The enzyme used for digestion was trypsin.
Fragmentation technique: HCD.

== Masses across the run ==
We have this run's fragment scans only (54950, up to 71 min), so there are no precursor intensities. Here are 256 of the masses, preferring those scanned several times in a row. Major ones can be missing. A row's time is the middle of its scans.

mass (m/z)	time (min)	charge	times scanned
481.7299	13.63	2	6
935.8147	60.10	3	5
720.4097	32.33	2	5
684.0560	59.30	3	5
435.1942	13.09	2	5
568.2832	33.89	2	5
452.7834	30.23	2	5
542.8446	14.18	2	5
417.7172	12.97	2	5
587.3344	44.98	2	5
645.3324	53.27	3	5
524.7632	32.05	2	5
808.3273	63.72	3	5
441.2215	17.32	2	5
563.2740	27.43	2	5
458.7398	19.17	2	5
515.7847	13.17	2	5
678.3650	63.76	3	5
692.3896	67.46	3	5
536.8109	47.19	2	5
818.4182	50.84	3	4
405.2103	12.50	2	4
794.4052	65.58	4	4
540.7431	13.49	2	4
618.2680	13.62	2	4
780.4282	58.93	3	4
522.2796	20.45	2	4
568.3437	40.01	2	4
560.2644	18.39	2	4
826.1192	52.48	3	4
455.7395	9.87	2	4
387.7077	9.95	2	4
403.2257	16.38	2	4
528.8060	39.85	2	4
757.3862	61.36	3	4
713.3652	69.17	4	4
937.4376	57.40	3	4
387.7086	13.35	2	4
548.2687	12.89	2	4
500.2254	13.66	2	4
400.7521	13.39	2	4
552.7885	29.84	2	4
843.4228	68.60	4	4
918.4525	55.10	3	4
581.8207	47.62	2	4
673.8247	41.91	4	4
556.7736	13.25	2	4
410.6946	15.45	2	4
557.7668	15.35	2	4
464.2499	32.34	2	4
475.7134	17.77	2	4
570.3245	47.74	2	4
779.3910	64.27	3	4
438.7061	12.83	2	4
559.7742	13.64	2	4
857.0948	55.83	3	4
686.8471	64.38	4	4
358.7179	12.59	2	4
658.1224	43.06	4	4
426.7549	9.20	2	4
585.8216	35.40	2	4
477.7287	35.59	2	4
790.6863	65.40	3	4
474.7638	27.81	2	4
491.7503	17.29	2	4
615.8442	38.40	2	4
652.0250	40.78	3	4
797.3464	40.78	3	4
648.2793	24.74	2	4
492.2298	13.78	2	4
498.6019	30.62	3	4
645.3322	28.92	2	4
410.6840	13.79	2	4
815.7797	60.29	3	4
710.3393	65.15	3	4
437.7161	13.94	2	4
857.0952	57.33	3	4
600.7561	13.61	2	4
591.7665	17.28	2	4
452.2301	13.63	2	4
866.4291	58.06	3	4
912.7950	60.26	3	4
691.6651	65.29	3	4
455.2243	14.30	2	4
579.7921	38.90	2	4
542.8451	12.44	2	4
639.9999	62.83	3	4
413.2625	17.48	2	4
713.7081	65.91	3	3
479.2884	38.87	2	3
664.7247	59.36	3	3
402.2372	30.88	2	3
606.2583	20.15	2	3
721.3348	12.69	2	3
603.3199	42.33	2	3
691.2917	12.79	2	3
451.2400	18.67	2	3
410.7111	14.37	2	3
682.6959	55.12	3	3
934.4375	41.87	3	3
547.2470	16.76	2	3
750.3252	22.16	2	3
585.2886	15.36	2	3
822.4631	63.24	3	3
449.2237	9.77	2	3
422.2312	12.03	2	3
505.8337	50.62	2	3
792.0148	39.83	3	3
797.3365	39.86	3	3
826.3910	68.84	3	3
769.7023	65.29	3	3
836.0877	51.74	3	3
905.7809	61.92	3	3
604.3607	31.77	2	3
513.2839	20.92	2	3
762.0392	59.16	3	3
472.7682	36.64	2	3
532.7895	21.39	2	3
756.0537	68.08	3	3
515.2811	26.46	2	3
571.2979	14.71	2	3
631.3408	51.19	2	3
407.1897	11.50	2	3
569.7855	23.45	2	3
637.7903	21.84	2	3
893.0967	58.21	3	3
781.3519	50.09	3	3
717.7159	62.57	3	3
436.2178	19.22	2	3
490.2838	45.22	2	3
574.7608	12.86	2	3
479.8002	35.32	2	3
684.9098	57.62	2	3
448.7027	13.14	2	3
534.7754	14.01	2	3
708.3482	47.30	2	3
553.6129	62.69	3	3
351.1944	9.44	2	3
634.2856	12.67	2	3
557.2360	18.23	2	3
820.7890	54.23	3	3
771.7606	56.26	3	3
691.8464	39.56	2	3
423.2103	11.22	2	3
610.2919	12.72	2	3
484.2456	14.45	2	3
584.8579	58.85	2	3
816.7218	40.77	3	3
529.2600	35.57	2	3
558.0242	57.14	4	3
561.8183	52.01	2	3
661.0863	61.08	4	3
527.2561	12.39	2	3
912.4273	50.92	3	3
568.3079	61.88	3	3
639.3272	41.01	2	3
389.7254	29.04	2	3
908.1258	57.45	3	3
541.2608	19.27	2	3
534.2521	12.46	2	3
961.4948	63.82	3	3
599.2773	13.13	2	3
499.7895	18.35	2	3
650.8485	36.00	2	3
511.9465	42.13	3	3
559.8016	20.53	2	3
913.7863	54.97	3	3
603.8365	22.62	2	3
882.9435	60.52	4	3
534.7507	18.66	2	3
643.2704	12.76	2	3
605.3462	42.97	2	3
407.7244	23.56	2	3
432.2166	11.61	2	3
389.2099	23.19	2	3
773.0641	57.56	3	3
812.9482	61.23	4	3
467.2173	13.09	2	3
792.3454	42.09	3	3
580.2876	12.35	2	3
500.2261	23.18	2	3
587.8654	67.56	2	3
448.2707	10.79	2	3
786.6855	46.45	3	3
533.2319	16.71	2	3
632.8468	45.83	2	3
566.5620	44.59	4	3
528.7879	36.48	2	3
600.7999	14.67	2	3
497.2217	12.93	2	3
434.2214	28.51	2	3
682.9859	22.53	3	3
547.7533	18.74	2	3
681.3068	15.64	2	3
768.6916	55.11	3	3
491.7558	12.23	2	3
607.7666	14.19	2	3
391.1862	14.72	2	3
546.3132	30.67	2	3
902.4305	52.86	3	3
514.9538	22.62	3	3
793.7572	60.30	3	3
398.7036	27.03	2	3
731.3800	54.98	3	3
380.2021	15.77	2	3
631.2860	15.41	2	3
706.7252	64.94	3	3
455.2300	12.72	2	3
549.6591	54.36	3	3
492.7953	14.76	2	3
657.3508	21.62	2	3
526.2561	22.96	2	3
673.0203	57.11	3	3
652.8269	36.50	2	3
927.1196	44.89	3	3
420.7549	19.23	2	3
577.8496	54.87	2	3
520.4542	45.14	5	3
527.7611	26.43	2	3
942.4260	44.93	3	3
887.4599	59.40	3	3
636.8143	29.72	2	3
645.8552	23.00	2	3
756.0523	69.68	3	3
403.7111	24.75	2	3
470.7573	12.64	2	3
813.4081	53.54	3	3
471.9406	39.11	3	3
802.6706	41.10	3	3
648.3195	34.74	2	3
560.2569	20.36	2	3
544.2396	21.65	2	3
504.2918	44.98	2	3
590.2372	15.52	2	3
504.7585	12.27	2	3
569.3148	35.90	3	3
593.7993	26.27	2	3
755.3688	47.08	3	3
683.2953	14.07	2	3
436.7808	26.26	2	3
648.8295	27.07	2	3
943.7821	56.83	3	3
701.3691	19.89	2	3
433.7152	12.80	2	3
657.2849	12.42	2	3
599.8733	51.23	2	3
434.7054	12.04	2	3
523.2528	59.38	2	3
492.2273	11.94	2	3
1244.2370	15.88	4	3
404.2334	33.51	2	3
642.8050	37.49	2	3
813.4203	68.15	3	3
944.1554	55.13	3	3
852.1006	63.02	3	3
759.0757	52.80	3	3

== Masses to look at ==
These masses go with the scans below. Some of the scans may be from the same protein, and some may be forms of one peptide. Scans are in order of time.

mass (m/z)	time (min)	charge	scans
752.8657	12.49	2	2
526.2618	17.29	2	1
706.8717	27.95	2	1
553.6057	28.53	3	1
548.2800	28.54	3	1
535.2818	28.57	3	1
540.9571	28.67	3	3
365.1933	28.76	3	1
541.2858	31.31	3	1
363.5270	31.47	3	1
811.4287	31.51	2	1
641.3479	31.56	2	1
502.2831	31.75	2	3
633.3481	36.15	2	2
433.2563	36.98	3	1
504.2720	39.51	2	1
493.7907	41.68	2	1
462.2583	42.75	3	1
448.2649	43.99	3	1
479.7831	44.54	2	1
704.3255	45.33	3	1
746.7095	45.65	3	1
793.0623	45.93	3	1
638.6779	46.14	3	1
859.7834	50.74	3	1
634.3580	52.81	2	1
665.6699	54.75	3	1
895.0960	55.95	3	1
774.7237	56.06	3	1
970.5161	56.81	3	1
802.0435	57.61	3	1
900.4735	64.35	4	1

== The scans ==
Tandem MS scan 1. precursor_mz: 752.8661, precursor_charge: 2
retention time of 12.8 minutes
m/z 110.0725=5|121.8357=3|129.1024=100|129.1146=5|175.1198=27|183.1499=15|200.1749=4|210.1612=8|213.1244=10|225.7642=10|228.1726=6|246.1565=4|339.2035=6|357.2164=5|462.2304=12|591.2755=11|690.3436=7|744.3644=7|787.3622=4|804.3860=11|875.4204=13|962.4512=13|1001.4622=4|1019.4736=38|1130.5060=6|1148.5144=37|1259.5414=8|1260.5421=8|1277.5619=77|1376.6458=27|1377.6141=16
First choice: KVEEGSANVEATDR
ID confidence: 99%
Next best: n/a
Annotated peaks: {"129.1146": "immonium R", "175.1198": "y1", "200.1749": "a2", "210.1612": "b2-H2O", "228.1726": "b2", "339.2035": "b3-H2O", "357.2164": "b3", "462.2304": "y4", "591.2755": "y5", "690.3436": "y6", "744.3644": "p-NH3²⁺", "787.3622": "y7-NH3", "804.3860": "y7", "875.4204": "y8", "962.4512": "y9", "1001.4622": "y10-H2O", "1019.4736": "y10", "1130.5060": "y11-H2O", "1148.5144": "y11", "1259.5414": "y12-H2O", "1260.5421": "y12-NH3", "1277.5619": "y12", "1376.6458": "y13"}

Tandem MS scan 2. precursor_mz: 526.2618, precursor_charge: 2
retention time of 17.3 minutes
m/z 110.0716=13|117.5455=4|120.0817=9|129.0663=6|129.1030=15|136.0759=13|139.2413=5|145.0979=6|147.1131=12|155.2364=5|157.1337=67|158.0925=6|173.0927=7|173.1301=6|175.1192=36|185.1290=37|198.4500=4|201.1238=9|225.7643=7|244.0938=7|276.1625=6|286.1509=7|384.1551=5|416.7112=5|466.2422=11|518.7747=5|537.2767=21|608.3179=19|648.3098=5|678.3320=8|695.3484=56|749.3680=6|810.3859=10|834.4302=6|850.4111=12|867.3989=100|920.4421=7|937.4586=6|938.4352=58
First choice: LAGDSAAYQR
ID confidence: 99%
Next best: n/a
Annotated peaks: {"129.0663": "int(AG)", "136.0759": "immonium Y", "157.1337": "a2", "158.0925": "y1-NH3", "175.1192": "y1", "185.1290": "b2", "244.0938": "int(AGD)", "286.1509": "y2-NH3", "466.2422": "y3", "537.2767": "y4", "608.3179": "y5", "695.3484": "y6", "867.3989": "y8", "938.4352": "y9"}

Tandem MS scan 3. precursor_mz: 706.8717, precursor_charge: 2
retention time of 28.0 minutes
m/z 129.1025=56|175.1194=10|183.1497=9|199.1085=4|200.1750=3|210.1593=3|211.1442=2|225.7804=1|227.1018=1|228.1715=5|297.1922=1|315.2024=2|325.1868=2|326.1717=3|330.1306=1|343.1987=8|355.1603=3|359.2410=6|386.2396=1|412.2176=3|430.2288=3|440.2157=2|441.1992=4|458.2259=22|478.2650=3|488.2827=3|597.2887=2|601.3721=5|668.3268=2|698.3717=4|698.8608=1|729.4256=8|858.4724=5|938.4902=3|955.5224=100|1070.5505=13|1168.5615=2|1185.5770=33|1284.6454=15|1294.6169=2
First choice: KVDDPEQLEAIR
ID confidence: 99%
Next best: n/a
Annotated peaks: {"175.1194": "y1", "199.1085": "int(PE-CO)", "200.1750": "a2", "210.1593": "b2-H2O", "211.1442": "b2-NH3", "227.1018": "int(PE)", "228.1715": "b2", "315.2024": "a3", "325.1868": "b3-H2O", "326.1717": "b3-NH3", "330.1306": "int(VDD)", "343.1987": "b3", "355.1603": "int(PEQ)", "359.2410": "y3", "430.2288": "a4", "440.2157": "b4-H2O", "441.1992": "b4-NH3", "458.2259": "b4", "478.2650": "y8²⁺", "488.2827": "y4", "597.2887": "int(PEQLE)", "601.3721": "y5", "668.3268": "int(PEQLEA)", "729.4256": "y6", "858.4724": "y7", "938.4902": "y8-NH3", "955.5224": "y8", "1070.5505": "y9", "1168.5615": "y10-NH3", "1185.5770": "y10", "1284.6454": "y11"}

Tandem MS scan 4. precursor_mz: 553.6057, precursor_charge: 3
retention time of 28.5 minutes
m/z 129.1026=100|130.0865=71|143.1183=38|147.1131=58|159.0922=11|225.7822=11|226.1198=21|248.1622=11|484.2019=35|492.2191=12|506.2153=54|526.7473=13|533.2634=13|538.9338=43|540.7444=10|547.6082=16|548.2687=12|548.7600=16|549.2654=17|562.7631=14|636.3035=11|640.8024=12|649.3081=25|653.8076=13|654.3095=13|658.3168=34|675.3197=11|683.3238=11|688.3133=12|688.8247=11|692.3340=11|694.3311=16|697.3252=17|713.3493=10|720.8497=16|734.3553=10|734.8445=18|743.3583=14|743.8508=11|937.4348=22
First choice: TNKPQFQEIISSTK plus a calcium ion in place of two protons (+37.947 Da), site not determined
ID confidence: 40%
Next best: n/a
Annotated peaks: {"129.1026": "y1-H2O", "130.0865": "y1-NH3", "147.1131": "y1", "159.0922": "y3-H2O²⁺", "248.1622": "y2", "506.2153": "b8²⁺", "547.6082": "p-H2O³⁺", "562.7631": "b9²⁺", "649.3081": "y11-H2O²⁺", "653.8076": "b11-H2O²⁺", "654.3095": "b11-NH3²⁺", "658.3168": "y11²⁺", "697.3252": "b12-H2O²⁺", "713.3493": "y12-H2O²⁺"}

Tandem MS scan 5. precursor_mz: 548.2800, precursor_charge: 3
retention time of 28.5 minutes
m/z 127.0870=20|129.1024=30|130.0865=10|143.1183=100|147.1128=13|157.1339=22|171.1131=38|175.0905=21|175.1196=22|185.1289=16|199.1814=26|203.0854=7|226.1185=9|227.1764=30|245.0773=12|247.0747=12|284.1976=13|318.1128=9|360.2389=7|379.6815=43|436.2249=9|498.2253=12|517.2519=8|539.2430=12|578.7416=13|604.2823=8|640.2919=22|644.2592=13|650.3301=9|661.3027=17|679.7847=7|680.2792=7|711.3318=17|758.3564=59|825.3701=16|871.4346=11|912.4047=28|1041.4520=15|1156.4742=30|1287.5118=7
First choice: TNKPQFQEIISSTK and a sodium ion in place of a proton (+21.982 Da), position not fixed by the fragments
ID confidence: 40%
Next best: n/a
Annotated peaks: {"129.1024": "y1-H2O", "130.0865": "y1-NH3", "147.1128": "y1", "498.2253": "b8²⁺", "650.3301": "y11²⁺"}

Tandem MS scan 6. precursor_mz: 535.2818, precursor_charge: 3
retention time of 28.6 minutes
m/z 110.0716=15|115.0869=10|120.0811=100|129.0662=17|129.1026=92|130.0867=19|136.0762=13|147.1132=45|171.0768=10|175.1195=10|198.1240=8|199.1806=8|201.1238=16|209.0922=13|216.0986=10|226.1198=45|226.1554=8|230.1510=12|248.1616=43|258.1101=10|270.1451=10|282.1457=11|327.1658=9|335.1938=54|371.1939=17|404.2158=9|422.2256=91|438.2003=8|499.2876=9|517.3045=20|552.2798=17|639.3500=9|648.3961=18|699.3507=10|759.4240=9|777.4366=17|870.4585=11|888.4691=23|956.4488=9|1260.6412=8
First choice: TNKPQ(-17.03)FQEIISSTK
ID confidence: 40%
Next best: TN(-17.03)KPQFQEIISSTK - 25%
Annotated peaks under the best match: {"120.0811": "immonium F", "129.1026": "y1-H2O", "130.0867": "y1-NH3", "147.1132": "y1", "201.1238": "int(IS)", "209.0922": "int(PQ(-17.03))", "216.0986": "b2", "226.1554": "int(KP)", "230.1510": "y2-H2O", "248.1616": "y2", "258.1101": "int(QE)", "327.1658": "b3-NH3", "335.1938": "y3", "371.1939": "int(QEI)", "404.2158": "y4-H2O", "422.2256": "y4", "517.3045": "y5-H2O", "552.2798": "b5", "648.3961": "y6", "699.3507": "b6", "759.4240": "y7-H2O", "777.4366": "y7", "888.4691": "y8-NH3", "956.4488": "b8", "1260.6412": "y11"}

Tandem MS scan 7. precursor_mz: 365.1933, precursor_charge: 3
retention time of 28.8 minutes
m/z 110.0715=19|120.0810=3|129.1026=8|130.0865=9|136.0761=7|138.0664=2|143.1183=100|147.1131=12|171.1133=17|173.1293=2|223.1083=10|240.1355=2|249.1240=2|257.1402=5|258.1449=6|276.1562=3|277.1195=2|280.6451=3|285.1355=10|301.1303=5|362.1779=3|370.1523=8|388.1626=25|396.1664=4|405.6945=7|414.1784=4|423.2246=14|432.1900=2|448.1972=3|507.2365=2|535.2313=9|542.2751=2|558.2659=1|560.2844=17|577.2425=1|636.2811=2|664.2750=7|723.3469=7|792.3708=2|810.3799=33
First choice: LGISYHFEK
ID confidence: 99%
Next best: n/a
Annotated peaks: {"110.0715": "immonium H", "120.0810": "immonium F", "129.1026": "y1-H2O", "130.0865": "y1-NH3", "136.0761": "immonium Y", "143.1183": "a2", "147.1131": "y1", "171.1133": "b2", "249.1240": "int(FE-CO)", "257.1402": "int(HF-CO)", "258.1449": "y2-H2O", "276.1562": "y2", "277.1195": "int(FE)", "280.6451": "y4²⁺", "285.1355": "int(HF)", "301.1303": "int(YH)", "362.1779": "y5²⁺", "370.1523": "int(SYH-H2O)", "388.1626": "int(SYH)", "396.1664": "int(HFE-H2O)", "405.6945": "y6²⁺", "414.1784": "int(HFE)", "423.2246": "y3", "448.1972": "int(YHF)", "535.2313": "int(SYHF)", "542.2751": "y4-H2O", "560.2844": "y4", "577.2425": "int(YHFE)", "723.3469": "y5", "792.3708": "y6-H2O", "810.3799": "y6"}

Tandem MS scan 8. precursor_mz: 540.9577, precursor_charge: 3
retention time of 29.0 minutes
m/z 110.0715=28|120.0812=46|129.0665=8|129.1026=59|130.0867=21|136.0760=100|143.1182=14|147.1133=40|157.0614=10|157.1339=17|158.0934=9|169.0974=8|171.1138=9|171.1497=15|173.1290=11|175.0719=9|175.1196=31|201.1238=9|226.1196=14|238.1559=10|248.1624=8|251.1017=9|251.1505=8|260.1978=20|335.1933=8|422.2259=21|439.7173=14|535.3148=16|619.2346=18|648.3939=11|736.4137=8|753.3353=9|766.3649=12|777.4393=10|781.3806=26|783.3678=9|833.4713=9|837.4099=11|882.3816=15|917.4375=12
First choice: TNKPQFQEIISSTK
ID confidence: 99%
Next best: n/a
Annotated peaks: {"120.0812": "immonium F", "129.1026": "y1-H2O", "130.0867": "y1-NH3", "147.1133": "y1", "248.1624": "y2", "335.1933": "y3", "422.2259": "y4", "535.3148": "y5", "648.3939": "y6", "777.4393": "y7"}

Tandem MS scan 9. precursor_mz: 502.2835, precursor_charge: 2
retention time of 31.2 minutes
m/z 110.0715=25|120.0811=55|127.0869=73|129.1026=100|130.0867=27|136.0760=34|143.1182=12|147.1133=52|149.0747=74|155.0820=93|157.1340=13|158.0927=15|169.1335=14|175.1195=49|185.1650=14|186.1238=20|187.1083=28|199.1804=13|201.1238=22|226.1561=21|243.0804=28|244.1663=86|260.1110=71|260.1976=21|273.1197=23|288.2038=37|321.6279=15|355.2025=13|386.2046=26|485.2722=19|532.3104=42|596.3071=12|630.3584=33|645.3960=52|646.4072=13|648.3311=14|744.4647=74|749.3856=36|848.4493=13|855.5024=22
First choice: MQVLSNALK
ID confidence: 99%
Next best: n/a
Annotated peaks: {"129.1026": "y1-H2O", "130.0867": "y1-NH3", "147.1133": "y1", "243.0804": "b2-NH3", "260.1976": "y2", "273.1197": "int(SNA)", "386.2046": "int(LSNA)", "532.3104": "y5", "645.3960": "y6", "744.4647": "y7", "855.5024": "y8-NH3"}

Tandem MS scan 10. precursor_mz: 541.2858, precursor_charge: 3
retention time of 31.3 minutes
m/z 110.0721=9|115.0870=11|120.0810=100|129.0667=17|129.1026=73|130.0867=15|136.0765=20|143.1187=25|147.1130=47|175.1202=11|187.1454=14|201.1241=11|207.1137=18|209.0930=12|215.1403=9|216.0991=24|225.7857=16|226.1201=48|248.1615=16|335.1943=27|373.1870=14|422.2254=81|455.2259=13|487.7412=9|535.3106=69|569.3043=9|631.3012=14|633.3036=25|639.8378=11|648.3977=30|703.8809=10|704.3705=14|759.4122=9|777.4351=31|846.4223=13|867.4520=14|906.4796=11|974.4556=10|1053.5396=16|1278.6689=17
Relative to scan 8, this peptide measures about 0.98 Da heavier. Shared peaks include that scan's y1, y2, y3, y4, y5, y6 and y7.
First choice: TNKPQFQ(+0.98)EIISSTK
ID confidence: 99%
Next best: n/a
Annotated peaks: {"120.0810": "immonium F", "129.1026": "y1-H2O", "130.0867": "y1-NH3", "147.1130": "y1", "201.1241": "int(IS)", "216.0991": "b2", "226.1201": "int(PQ)", "248.1615": "y2", "335.1943": "y3", "373.1870": "int(PQF)", "422.2254": "y4", "487.7412": "b8²⁺", "535.3106": "y5", "569.3043": "b5", "639.8378": "y11²⁺", "648.3977": "y6", "703.8809": "y12²⁺", "777.4351": "y7", "906.4796": "y8", "974.4556": "b8", "1053.5396": "y9", "1278.6689": "y11"}

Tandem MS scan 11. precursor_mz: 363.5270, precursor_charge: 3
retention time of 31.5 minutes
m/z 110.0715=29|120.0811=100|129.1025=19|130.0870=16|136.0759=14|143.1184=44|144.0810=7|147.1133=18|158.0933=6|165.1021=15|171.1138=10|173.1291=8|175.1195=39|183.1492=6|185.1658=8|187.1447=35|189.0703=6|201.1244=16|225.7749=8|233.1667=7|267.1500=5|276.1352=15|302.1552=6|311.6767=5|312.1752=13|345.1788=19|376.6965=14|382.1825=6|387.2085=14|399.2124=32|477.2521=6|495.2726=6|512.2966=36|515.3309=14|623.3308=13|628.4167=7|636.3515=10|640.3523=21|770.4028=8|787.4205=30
First choice: MGIFQLSHR
ID confidence: 99%
Next best: n/a
Annotated peaks: {"110.0715": "immonium H", "120.0811": "immonium F", "143.1184": "int(GI-CO)", "158.0933": "y1-NH3", "171.1138": "int(GI)", "173.1291": "int(LS-CO)", "175.1195": "y1", "189.0703": "b2", "201.1244": "int(LS)", "276.1352": "int(FQ)", "302.1552": "b3", "311.6767": "y5-H2O²⁺", "312.1752": "y2", "382.1825": "y3-NH3", "399.2124": "y3", "495.2726": "y4-NH3", "512.2966": "y4", "623.3308": "y5-NH3", "640.3523": "y5", "770.4028": "y6-NH3", "787.4205": "y6"}

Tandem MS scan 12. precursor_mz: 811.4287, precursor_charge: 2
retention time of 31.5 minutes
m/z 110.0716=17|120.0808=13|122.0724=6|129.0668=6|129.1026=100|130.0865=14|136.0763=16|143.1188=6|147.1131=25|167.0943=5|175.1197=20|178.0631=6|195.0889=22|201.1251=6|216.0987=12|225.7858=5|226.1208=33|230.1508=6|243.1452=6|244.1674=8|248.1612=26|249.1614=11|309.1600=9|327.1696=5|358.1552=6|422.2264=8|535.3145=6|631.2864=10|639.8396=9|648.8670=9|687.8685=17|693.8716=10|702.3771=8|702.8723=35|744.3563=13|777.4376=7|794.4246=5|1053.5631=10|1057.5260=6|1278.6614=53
The same neutral mass as scan 10, in a different charge state and at about the same time. Recurring here: that scan's b2, y1, y2, y4, y5, y7, y11 and y11²⁺.
First choice: TNKPQFQ(+0.98)EIISSTK
ID confidence: 85%
Next best: TNKPQ(+0.98)FQEIISSTK - 10%
Annotated peaks under the best match: {"120.0808": "immonium F", "129.1026": "y1-H2O", "130.0865": "y1-NH3", "147.1131": "y1", "216.0987": "b2", "230.1508": "y2-H2O", "248.1612": "y2", "327.1696": "b3-NH3", "422.2264": "y4", "535.3145": "y5", "639.8396": "y11²⁺", "744.3563": "int(PQFQ(+0.98)EI)", "777.4376": "y7", "1278.6614": "y11"}

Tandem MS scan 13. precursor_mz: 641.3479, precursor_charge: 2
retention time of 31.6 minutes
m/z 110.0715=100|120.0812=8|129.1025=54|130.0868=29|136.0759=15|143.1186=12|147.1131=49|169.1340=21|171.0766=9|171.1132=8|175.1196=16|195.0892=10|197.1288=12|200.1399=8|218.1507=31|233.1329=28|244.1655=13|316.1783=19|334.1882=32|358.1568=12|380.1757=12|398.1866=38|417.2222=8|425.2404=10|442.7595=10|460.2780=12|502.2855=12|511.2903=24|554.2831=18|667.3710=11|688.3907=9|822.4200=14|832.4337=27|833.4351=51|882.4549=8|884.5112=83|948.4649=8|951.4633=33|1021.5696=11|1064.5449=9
First choice: M(+15.99)IHPVIDELAK
ID confidence: 99%
Next best: n/a
Annotated peaks: {"110.0715": "immonium H", "129.1025": "y1-H2O", "130.0868": "y1-NH3", "147.1131": "y1", "197.1288": "b2-CH4SO", "200.1399": "y2-H2O", "218.1507": "y2", "233.1329": "a2", "334.1882": "b3-CH4SO", "380.1757": "b3-H2O", "398.1866": "b3", "425.2404": "int(PVID)", "442.7595": "y8²⁺", "460.2780": "y4", "502.2855": "y9-H2O²⁺", "511.2903": "y9²⁺", "554.2831": "int(PVIDE)", "667.3710": "int(PVIDEL)", "688.3907": "y6", "822.4200": "b7", "884.5112": "y8", "951.4633": "b8", "1021.5696": "y9", "1064.5449": "b9"}

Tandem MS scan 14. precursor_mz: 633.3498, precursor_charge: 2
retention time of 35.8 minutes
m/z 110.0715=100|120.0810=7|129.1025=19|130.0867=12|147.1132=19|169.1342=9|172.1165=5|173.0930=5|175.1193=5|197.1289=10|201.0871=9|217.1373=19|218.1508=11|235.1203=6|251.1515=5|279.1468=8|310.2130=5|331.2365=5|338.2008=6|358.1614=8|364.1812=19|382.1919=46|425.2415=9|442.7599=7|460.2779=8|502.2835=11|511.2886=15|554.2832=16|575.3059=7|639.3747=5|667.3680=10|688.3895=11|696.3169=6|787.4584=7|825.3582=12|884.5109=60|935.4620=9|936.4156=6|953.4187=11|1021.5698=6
Against scan 13, this peptide measures about 16.00 Da lighter. Recurring here: scan 13's y1, y2, y4, y6, y8, y8²⁺, y9 and y9²⁺. Moved by the same mass: scan 13's b3 to 382.1919, b8 to 935.4620.
First choice: MIHPVIDELAK
ID confidence: 99%
Next best: n/a
Annotated peaks: {"110.0715": "immonium H", "129.1025": "y1-H2O", "130.0867": "y1-NH3", "147.1132": "y1", "169.1342": "int(PV-CO)", "197.1289": "int(PV)", "217.1373": "a2", "218.1508": "y2", "235.1203": "int(HP)", "251.1515": "int(IH)", "310.2130": "int(PVI)", "331.2365": "y3", "358.1614": "int(IDE)", "364.1812": "b3-H2O", "382.1919": "b3", "425.2415": "int(PVID)", "442.7599": "y8²⁺", "460.2779": "y4", "502.2835": "y9-H2O²⁺", "511.2886": "y9²⁺", "554.2832": "int(PVIDE)", "575.3059": "y5", "667.3680": "int(PVIDEL)", "688.3895": "y6", "787.4584": "y7", "884.5109": "y8", "935.4620": "b8", "1021.5698": "y9"}

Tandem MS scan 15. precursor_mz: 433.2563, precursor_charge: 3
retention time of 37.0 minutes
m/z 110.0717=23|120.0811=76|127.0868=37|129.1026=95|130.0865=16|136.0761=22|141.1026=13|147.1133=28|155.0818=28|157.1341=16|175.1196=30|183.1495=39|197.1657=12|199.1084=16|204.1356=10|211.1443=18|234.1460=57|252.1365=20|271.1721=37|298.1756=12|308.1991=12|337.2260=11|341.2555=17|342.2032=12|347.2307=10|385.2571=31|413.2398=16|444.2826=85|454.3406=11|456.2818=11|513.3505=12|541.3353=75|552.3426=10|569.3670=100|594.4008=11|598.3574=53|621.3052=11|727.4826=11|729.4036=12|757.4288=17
First choice: KVLLDMGPPISK
ID confidence: 99%
Next best: n/a
Annotated peaks: {"127.0868": "int(GP-CO)", "129.1026": "y1-H2O", "130.0865": "y1-NH3", "147.1133": "y1", "155.0818": "int(GP)", "211.1443": "b2-NH3", "234.1460": "y2", "252.1365": "int(GPP)", "271.1721": "y5²⁺", "298.1756": "int(PIS)", "308.1991": "int(PPI)", "341.2555": "b3", "342.2032": "int(LLD)", "347.2307": "y3", "444.2826": "y4", "454.3406": "b4", "541.3353": "y5", "552.3426": "b5-NH3", "569.3670": "b5", "598.3574": "y6", "729.4036": "y7", "757.4288": "b7"}

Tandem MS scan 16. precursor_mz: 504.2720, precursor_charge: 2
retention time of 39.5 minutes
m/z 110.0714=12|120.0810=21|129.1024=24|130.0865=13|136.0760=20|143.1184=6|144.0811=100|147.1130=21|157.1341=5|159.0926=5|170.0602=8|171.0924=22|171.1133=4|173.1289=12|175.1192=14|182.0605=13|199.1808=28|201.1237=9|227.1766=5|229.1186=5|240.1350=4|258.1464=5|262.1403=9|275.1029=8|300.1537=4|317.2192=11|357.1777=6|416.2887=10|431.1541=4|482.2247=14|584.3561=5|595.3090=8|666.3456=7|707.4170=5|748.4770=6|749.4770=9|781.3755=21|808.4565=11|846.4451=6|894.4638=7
First choice: LLDALGYDK
ID confidence: 99%
Next best: n/a
Annotated peaks: {"129.1024": "y1-H2O", "130.0865": "y1-NH3", "136.0760": "immonium Y", "147.1130": "y1", "199.1808": "a2", "227.1766": "b2", "262.1403": "y2", "300.1537": "int(LDA)", "357.1777": "int(DALG)", "482.2247": "y4", "595.3090": "y5", "666.3456": "y6", "781.3755": "y7", "894.4638": "y8"}

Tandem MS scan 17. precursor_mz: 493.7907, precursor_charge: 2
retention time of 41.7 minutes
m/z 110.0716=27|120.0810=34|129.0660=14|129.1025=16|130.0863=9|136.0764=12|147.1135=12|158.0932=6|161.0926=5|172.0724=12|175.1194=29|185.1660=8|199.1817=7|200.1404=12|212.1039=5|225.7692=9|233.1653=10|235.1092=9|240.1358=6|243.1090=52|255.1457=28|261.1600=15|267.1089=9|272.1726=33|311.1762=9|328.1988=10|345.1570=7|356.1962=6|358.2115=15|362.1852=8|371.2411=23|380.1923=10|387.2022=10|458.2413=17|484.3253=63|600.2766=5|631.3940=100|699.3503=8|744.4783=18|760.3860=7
First choice: AGNLFIVPR
ID confidence: 99%
Next best: n/a
Annotated peaks: {"120.0810": "immonium F", "129.0660": "b2", "158.0932": "y1-NH3", "172.0724": "int(GN)", "175.1194": "y1", "233.1653": "int(LF-CO)", "243.1090": "b3", "255.1457": "y2-NH3", "261.1600": "int(LF)", "272.1726": "y2", "328.1988": "a4", "356.1962": "b4", "371.2411": "y3", "484.3253": "y4", "631.3940": "y5", "744.4783": "y6"}

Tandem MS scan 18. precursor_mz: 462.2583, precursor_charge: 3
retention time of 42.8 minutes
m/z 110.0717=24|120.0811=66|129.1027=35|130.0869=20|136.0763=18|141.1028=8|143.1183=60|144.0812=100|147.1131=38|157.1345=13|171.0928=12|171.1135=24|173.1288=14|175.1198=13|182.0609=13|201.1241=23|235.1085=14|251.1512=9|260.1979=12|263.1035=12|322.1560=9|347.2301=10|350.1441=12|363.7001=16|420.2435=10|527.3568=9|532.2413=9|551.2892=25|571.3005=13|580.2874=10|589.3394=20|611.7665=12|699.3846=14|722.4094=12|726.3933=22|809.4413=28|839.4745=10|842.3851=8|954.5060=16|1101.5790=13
First choice: LGIFDLHSNQLK
ID confidence: 99%
Next best: n/a
Annotated peaks: {"110.0717": "immonium H", "120.0811": "immonium F", "129.1027": "y1-H2O", "130.0869": "y1-NH3", "143.1183": "a2", "147.1131": "y1", "171.1135": "b2", "235.1085": "int(FD-CO)", "251.1512": "int(LH)", "260.1979": "y2", "263.1035": "int(FD)", "363.7001": "y6²⁺", "420.2435": "y7²⁺", "551.2892": "y9²⁺", "589.3394": "y5", "726.3933": "y6", "839.4745": "y7", "954.5060": "y8", "1101.5790": "y9"}

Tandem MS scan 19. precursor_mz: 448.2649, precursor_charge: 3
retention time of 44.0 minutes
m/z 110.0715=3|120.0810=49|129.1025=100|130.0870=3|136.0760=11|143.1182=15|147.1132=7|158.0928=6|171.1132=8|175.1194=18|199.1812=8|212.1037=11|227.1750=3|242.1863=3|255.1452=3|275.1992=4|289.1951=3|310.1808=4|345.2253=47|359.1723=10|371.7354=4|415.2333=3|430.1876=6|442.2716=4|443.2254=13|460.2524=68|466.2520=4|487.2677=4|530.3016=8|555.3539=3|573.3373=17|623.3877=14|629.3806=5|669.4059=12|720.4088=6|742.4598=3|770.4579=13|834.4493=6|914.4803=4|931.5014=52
First choice: LGIKPNFLN(+0.98)GLR
ID confidence: 99%
Next best: n/a
Annotated peaks: {"120.0810": "immonium F", "143.1182": "a2", "158.0928": "y1-NH3", "171.1132": "b2", "175.1194": "y1", "212.1037": "int(PN)", "242.1863": "int(IK)", "345.2253": "y3", "359.1723": "int(PNF)", "442.2716": "b8²⁺", "443.2254": "y4-NH3", "460.2524": "y4", "466.2520": "y8²⁺", "487.2677": "int(KPNF)", "530.3016": "y9²⁺", "573.3373": "y5", "623.3877": "b6", "720.4088": "y6", "742.4598": "a7", "770.4579": "b7", "834.4493": "y7", "914.4803": "y8-NH3", "931.5014": "y8"}

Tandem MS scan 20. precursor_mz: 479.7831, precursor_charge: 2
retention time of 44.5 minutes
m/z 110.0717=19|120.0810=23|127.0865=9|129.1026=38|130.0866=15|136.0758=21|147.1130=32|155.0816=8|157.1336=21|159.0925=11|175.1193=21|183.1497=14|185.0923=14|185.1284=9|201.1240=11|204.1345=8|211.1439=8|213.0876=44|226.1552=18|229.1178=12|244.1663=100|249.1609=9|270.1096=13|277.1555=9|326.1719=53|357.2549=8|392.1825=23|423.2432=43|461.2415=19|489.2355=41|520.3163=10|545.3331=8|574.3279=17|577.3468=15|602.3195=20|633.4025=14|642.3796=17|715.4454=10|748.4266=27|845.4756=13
First choice: LPDIYIPK
ID confidence: 99%
Next best: n/a
Annotated peaks: {"129.1026": "y1-H2O", "130.0866": "y1-NH3", "136.0758": "immonium Y", "147.1130": "y1", "183.1497": "a2", "185.0923": "int(PD-CO)", "201.1240": "int(DI-CO)", "211.1439": "b2", "213.0876": "int(PD)", "226.1552": "y2-H2O", "229.1178": "int(DI)", "244.1663": "y2", "249.1609": "int(IY-CO)", "277.1555": "int(IY)", "326.1719": "b3", "357.2549": "y3", "392.1825": "int(DIY)", "423.2432": "y7²⁺", "489.2355": "int(PDIY)", "520.3163": "y4", "574.3279": "a5", "602.3195": "b5", "633.4025": "y5", "748.4266": "y6", "845.4756": "y7"}

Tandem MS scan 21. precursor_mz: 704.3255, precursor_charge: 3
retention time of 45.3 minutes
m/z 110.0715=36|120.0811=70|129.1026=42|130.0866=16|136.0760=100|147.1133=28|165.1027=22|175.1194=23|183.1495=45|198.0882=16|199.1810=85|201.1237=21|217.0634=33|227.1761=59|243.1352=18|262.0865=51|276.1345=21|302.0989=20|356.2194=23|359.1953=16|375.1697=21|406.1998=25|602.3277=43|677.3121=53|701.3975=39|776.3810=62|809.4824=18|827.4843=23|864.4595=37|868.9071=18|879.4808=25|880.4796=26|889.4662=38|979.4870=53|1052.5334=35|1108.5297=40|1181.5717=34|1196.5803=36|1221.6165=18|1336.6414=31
First choice: M(+15.99)NLGDEVDLEDYVSRPDK
ID confidence: 99%
Next best: n/a
Annotated peaks: {"129.1026": "y1-H2O", "130.0866": "y1-NH3", "136.0760": "immonium Y", "147.1133": "y1", "198.0882": "b2-CH4SO", "262.0865": "b2", "302.0989": "int(GDE)", "359.1953": "y3", "375.1697": "b3", "602.3277": "y5", "701.3975": "y6", "864.4595": "y7", "868.9071": "y15²⁺", "979.4870": "y8", "1108.5297": "y9", "1221.6165": "y10", "1336.6414": "y11"}

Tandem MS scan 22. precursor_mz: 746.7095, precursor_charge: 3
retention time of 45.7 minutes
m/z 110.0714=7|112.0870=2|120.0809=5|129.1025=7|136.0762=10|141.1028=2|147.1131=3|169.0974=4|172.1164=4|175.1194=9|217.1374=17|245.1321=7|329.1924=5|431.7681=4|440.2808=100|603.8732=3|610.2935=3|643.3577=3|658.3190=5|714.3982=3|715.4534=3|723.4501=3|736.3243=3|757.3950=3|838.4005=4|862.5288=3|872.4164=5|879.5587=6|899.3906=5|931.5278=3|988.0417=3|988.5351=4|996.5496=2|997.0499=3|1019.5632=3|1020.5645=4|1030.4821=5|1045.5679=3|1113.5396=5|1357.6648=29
First choice: KPGLEMSTVQSELDLSYGQR
ID confidence: 60%
Next best: n/a
Annotated peaks: {"112.0870": "immonium R-NH3", "136.0762": "immonium Y", "175.1194": "y1", "610.2935": "y5", "838.4005": "y7"}
Likely interfering peptide: HPDADSLYVEEIDVGEEAPR [z=3] - y6 658.3190, b7 736.3243, y8 872.4164, b8 899.3906

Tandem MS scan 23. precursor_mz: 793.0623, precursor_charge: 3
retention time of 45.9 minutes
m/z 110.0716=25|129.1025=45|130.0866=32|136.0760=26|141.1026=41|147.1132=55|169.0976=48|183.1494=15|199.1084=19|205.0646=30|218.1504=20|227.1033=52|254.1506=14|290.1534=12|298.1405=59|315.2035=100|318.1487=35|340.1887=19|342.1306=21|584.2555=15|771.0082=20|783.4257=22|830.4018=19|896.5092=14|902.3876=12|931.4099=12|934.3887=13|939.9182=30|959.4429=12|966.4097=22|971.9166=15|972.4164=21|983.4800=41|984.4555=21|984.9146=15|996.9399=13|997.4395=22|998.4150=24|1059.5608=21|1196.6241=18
First choice: APELPEDIEWHYIGHLQSNK at M+1
ID confidence: 90%
Next best: n/a
Annotated peaks: {"110.0716": "immonium H", "129.1025": "y1-H2O", "130.0866": "y1-NH3", "136.0760": "immonium Y", "141.1026": "a2", "147.1132": "y1", "169.0976": "b2", "298.1405": "b3", "340.1887": "int(PEL)", "342.1306": "int(PED)", "584.2555": "int(PEDIE)", "983.4800": "y16²⁺", "1059.5608": "y9", "1196.6241": "y10"}

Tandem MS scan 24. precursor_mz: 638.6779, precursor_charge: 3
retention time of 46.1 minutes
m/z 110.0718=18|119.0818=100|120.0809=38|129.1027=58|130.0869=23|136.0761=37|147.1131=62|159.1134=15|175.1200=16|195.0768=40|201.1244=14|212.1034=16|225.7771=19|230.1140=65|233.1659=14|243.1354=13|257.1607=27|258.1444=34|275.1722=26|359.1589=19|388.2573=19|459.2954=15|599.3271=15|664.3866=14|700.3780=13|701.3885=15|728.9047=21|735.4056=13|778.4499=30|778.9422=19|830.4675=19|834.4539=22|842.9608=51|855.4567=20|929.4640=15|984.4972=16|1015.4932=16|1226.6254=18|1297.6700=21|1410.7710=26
First choice: TQEVEDRLIELEALQK
ID confidence: 99%
Next best: n/a
Annotated peaks: {"129.1027": "y1-H2O", "130.0869": "y1-NH3", "147.1131": "y1", "212.1034": "b2-H2O", "230.1140": "b2", "243.1354": "int(IE)", "257.1607": "y2-H2O", "258.1444": "y2-NH3", "275.1722": "y2", "359.1589": "b3", "388.2573": "y3", "459.2954": "y4", "664.3866": "y11²⁺", "728.9047": "y12²⁺", "778.4499": "y13²⁺", "830.4675": "y7", "834.4539": "y14-NH3²⁺", "842.9608": "y14²⁺"}

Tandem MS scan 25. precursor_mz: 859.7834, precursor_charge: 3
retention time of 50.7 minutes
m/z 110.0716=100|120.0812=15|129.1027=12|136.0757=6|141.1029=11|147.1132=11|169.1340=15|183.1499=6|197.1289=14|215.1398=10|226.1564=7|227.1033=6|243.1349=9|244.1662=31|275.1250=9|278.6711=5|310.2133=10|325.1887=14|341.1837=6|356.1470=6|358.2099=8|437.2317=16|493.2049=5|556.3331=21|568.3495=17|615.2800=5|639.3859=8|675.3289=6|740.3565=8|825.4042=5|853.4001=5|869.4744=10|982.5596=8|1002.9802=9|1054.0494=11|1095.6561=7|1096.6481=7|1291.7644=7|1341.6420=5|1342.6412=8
First choice: ELINPEVQIITVENTPDDPRQR at M+1
ID confidence: 60%
Next best: LTLAGQGMEM(+15.99)SSNVIWKQDLLVK - 15%
Annotated peaks under the best match: {"215.1398": "a2", "243.1349": "b2", "278.6711": "y4²⁺", "556.3331": "y4", "1054.0494": "y18²⁺"}

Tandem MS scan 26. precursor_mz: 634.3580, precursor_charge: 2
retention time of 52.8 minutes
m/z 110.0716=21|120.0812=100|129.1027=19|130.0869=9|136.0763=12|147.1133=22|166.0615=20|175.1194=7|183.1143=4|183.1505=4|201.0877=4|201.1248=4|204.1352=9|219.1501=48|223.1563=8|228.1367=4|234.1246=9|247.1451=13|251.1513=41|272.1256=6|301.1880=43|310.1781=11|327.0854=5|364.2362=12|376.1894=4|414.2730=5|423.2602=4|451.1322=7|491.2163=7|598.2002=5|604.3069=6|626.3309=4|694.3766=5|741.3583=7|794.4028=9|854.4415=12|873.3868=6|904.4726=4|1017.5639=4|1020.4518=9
First choice: IHLFDIDIPGK
ID confidence: 99%
Next best: n/a
Annotated peaks: {"110.0716": "immonium H", "120.0812": "immonium F", "129.1027": "y1-H2O", "130.0869": "y1-NH3", "147.1133": "y1", "204.1352": "y2", "223.1563": "a2", "251.1513": "b2", "301.1880": "y3", "364.2362": "b3", "376.1894": "int(LFD)", "414.2730": "y4", "491.2163": "int(FDID)", "626.3309": "b5", "854.4415": "b7", "904.4726": "y8", "1017.5639": "y9"}

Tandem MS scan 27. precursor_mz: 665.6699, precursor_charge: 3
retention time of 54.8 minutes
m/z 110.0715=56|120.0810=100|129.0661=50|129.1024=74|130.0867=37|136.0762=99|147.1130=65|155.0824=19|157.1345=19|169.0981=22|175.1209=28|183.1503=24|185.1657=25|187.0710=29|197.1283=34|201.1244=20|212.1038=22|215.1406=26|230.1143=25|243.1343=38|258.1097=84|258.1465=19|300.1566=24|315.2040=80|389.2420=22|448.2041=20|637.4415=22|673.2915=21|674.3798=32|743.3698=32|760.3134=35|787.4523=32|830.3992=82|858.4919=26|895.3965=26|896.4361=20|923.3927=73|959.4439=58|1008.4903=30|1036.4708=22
First choice: AQSRDDSYLTALDAVLEK
ID confidence: 99%
Next best: n/a
Annotated peaks: {"129.1024": "y1-H2O", "130.0867": "y1-NH3", "136.0762": "immonium Y", "147.1130": "y1", "258.1465": "y2-H2O", "300.1566": "int(ALD)", "389.2420": "y3", "673.2915": "b6", "674.3798": "y6", "760.3134": "b7", "787.4523": "y7", "858.4919": "y8", "895.3965": "a8", "923.3927": "b8", "1036.4708": "b9"}

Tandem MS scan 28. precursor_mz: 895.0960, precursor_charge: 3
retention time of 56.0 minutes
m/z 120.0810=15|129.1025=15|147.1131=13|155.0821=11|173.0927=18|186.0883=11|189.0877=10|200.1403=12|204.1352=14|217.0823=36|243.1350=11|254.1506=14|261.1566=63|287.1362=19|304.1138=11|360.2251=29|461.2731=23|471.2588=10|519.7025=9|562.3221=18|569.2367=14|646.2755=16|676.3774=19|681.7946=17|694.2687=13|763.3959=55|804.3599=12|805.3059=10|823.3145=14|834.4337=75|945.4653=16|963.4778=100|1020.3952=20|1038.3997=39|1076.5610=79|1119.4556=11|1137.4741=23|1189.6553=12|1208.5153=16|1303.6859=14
First choice: TDSEGGFESGAVATANLLEASNTTVGGK
ID confidence: 99%
Next best: n/a
Annotated peaks: {"120.0810": "immonium F", "129.1025": "y1-H2O", "147.1131": "y1", "155.0821": "int(AT-H2O)", "173.0927": "int(AT)", "186.0883": "int(AN)", "189.0877": "a2", "204.1352": "y2", "217.0823": "b2", "243.1350": "int(LE)", "261.1566": "y3", "287.1362": "int(TAN)", "304.1138": "b3", "360.2251": "y4", "461.2731": "y5", "562.3221": "y6", "694.2687": "b7", "763.3959": "y8", "805.3059": "b8-H2O", "823.3145": "b8", "834.4337": "y9", "945.4653": "y10-H2O", "963.4778": "y10", "1020.3952": "b11-H2O", "1038.3997": "b11", "1076.5610": "y11", "1119.4556": "b12-H2O", "1137.4741": "b12", "1189.6553": "y12", "1208.5153": "b13", "1303.6859": "y13"}

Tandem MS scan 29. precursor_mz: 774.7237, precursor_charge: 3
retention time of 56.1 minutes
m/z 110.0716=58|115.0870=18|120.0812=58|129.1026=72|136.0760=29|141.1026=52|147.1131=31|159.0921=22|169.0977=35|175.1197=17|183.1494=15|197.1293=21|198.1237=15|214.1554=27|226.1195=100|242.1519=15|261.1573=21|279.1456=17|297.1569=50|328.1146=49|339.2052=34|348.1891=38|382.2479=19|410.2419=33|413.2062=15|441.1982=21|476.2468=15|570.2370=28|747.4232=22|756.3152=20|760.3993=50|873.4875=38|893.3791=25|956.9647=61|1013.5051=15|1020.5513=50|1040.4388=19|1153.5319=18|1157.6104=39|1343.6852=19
First choice: APQLPDDIEWHFIGNLQSNK
ID confidence: 99%
Next best: n/a
Annotated peaks: {"110.0716": "immonium H", "120.0812": "immonium F", "129.1026": "y1-H2O", "141.1026": "a2", "147.1131": "y1", "159.0921": "immonium W", "169.0977": "b2", "198.1237": "int(PQ-CO)", "214.1554": "int(QL-CO)", "226.1195": "int(PQ)", "242.1519": "int(QL)", "261.1573": "y2", "279.1456": "b3-H2O", "297.1569": "b3", "328.1146": "int(PDD)", "339.2052": "int(PQL)", "348.1891": "y3", "382.2479": "a4", "410.2419": "b4", "441.1982": "int(LPDD)", "476.2468": "y4", "760.3993": "y7", "873.4875": "y8", "956.9647": "y16²⁺", "1013.5051": "y17²⁺", "1020.5513": "y9", "1157.6104": "y10", "1343.6852": "y11"}

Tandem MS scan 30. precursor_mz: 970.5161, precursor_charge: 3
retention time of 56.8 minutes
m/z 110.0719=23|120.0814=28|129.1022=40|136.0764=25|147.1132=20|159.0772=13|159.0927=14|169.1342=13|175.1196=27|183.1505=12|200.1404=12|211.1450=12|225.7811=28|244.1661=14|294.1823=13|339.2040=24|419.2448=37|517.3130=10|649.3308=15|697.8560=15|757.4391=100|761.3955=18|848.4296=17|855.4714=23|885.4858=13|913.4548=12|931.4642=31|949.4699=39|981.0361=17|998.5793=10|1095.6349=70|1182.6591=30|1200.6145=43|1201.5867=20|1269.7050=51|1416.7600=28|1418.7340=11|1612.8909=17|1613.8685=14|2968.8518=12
First choice: TGSPAPHLSTPPGPPVFSSPLQPAAVPFR
ID confidence: 99%
Next best: n/a
Annotated peaks: {"110.0719": "immonium H", "120.0814": "immonium F", "159.0772": "b2", "175.1196": "y1", "183.1505": "int(PL-CO)", "211.1450": "int(PL)", "294.1823": "int(PPV)", "339.2040": "int(PLQ)", "419.2448": "y3", "649.3308": "b14²⁺", "697.8560": "b15²⁺", "757.4391": "y7", "761.3955": "b8", "848.4296": "b9", "855.4714": "y16²⁺", "885.4858": "y8", "931.4642": "b10-H2O", "949.4699": "b10", "981.0361": "y19²⁺", "998.5793": "y9", "1095.6349": "y10", "1182.6591": "y11", "1200.6145": "b13", "1269.7050": "y12", "1416.7600": "y13", "1612.8909": "y15"}

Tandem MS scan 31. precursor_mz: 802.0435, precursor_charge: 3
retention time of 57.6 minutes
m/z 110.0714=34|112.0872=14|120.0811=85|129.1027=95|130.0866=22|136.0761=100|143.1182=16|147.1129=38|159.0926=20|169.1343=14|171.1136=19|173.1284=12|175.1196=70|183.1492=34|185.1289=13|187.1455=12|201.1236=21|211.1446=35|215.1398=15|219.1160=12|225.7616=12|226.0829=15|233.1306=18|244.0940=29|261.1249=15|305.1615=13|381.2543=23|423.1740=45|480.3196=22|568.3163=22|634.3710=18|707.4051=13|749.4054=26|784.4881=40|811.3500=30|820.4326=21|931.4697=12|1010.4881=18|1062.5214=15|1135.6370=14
First choice: QDISSFESGDIYNQADAAGFIR
ID confidence: 90%
Next best: n/a
Annotated peaks: {"112.0872": "immonium R-NH3", "120.0811": "immonium F", "136.0761": "immonium Y", "175.1196": "y1", "226.0829": "b2-H2O", "244.0940": "b2", "634.3710": "y6", "749.4054": "y7", "820.4326": "y8", "931.4697": "y9-NH3"}

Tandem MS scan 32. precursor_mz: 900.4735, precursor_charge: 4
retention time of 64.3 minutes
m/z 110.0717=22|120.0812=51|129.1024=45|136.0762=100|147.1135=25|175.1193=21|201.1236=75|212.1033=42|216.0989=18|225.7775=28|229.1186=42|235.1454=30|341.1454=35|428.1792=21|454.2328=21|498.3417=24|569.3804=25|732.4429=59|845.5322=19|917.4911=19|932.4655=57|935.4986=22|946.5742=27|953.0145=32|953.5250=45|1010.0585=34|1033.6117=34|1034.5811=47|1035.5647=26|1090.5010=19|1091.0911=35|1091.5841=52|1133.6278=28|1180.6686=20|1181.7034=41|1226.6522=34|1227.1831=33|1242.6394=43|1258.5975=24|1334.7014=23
First choice: DISPNELYSQSAIYIAAAHALKPNYSVYTSALK
ID confidence: 60%
Next best: n/a
Annotated peaks: {"110.0717": "immonium H", "129.1024": "y1-H2O", "136.0762": "immonium Y", "147.1135": "y1", "201.1236": "a2", "229.1186": "b2", "341.1454": "int(PNE)", "428.1792": "int(SPNE)", "454.2328": "int(PNEL)", "917.4911": "y17²⁺", "953.0145": "y18²⁺", "1091.0911": "y20²⁺", "1091.5841": "y20²⁺ M+1", "1226.6522": "y23²⁺", "1242.6394": "y11"}
Likely interfering peptide: EENPRVPIVVTGNDFSTLYAPLIR [z=3] - y1 175.1193, y4 498.3417, y5 569.3804, y6 732.4429, b8 935.4986, y8 946.5742, y9 1033.6117, b10 1133.6278, y10 1180.6686

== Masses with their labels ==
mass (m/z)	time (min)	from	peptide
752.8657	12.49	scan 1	KVEEGSANVEATDR
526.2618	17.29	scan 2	LAGDSAAYQR
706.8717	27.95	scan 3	KVDDPEQLEAIR
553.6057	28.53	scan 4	TNKPQFQEIISSTK plus a calcium ion in place of two protons (+37.947 Da), site not determined (only a guess)
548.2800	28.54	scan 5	TNKPQFQEIISSTK and a sodium ion in place of a proton (+21.982 Da), position not fixed by the fragments (only a guess)
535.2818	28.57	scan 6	TNKPQ(-17.03)FQEIISSTK (only a guess)
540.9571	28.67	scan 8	TNKPQFQEIISSTK
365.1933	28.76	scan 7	LGISYHFEK
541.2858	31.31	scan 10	TNKPQFQ(+0.98)EIISSTK
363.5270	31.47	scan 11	MGIFQLSHR
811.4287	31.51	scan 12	TNKPQFQ(+0.98)EIISSTK (site uncertain)
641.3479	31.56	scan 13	M(+15.99)IHPVIDELAK
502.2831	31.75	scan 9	MQVLSNALK
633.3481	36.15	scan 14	MIHPVIDELAK
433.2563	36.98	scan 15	KVLLDMGPPISK
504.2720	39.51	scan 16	LLDALGYDK
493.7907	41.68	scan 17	AGNLFIVPR
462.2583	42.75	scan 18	LGIFDLHSNQLK
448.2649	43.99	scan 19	LGIKPNFLN(+0.98)GLR
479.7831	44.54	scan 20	LPDIYIPK
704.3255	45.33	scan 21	M(+15.99)NLGDEVDLEDYVSRPDK
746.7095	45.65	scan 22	KPGLEMSTVQSELDLSYGQR (uncertain)
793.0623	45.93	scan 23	APELPEDIEWHYIGHLQSNK at M+1
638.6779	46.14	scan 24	TQEVEDRLIELEALQK
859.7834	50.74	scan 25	ELINPEVQIITVENTPDDPRQR at M+1 (uncertain)
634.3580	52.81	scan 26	IHLFDIDIPGK
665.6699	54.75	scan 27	AQSRDDSYLTALDAVLEK
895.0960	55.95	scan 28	TDSEGGFESGAVATANLLEASNTTVGGK
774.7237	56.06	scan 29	APQLPDDIEWHFIGNLQSNK
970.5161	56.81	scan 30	TGSPAPHLSTPPGPPVFSSPLQPAAVPFR
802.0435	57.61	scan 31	QDISSFESGDIYNQADAAGFIR
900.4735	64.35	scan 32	DISPNELYSQSAIYIAAAHALKPNYSVYTSALK (uncertain)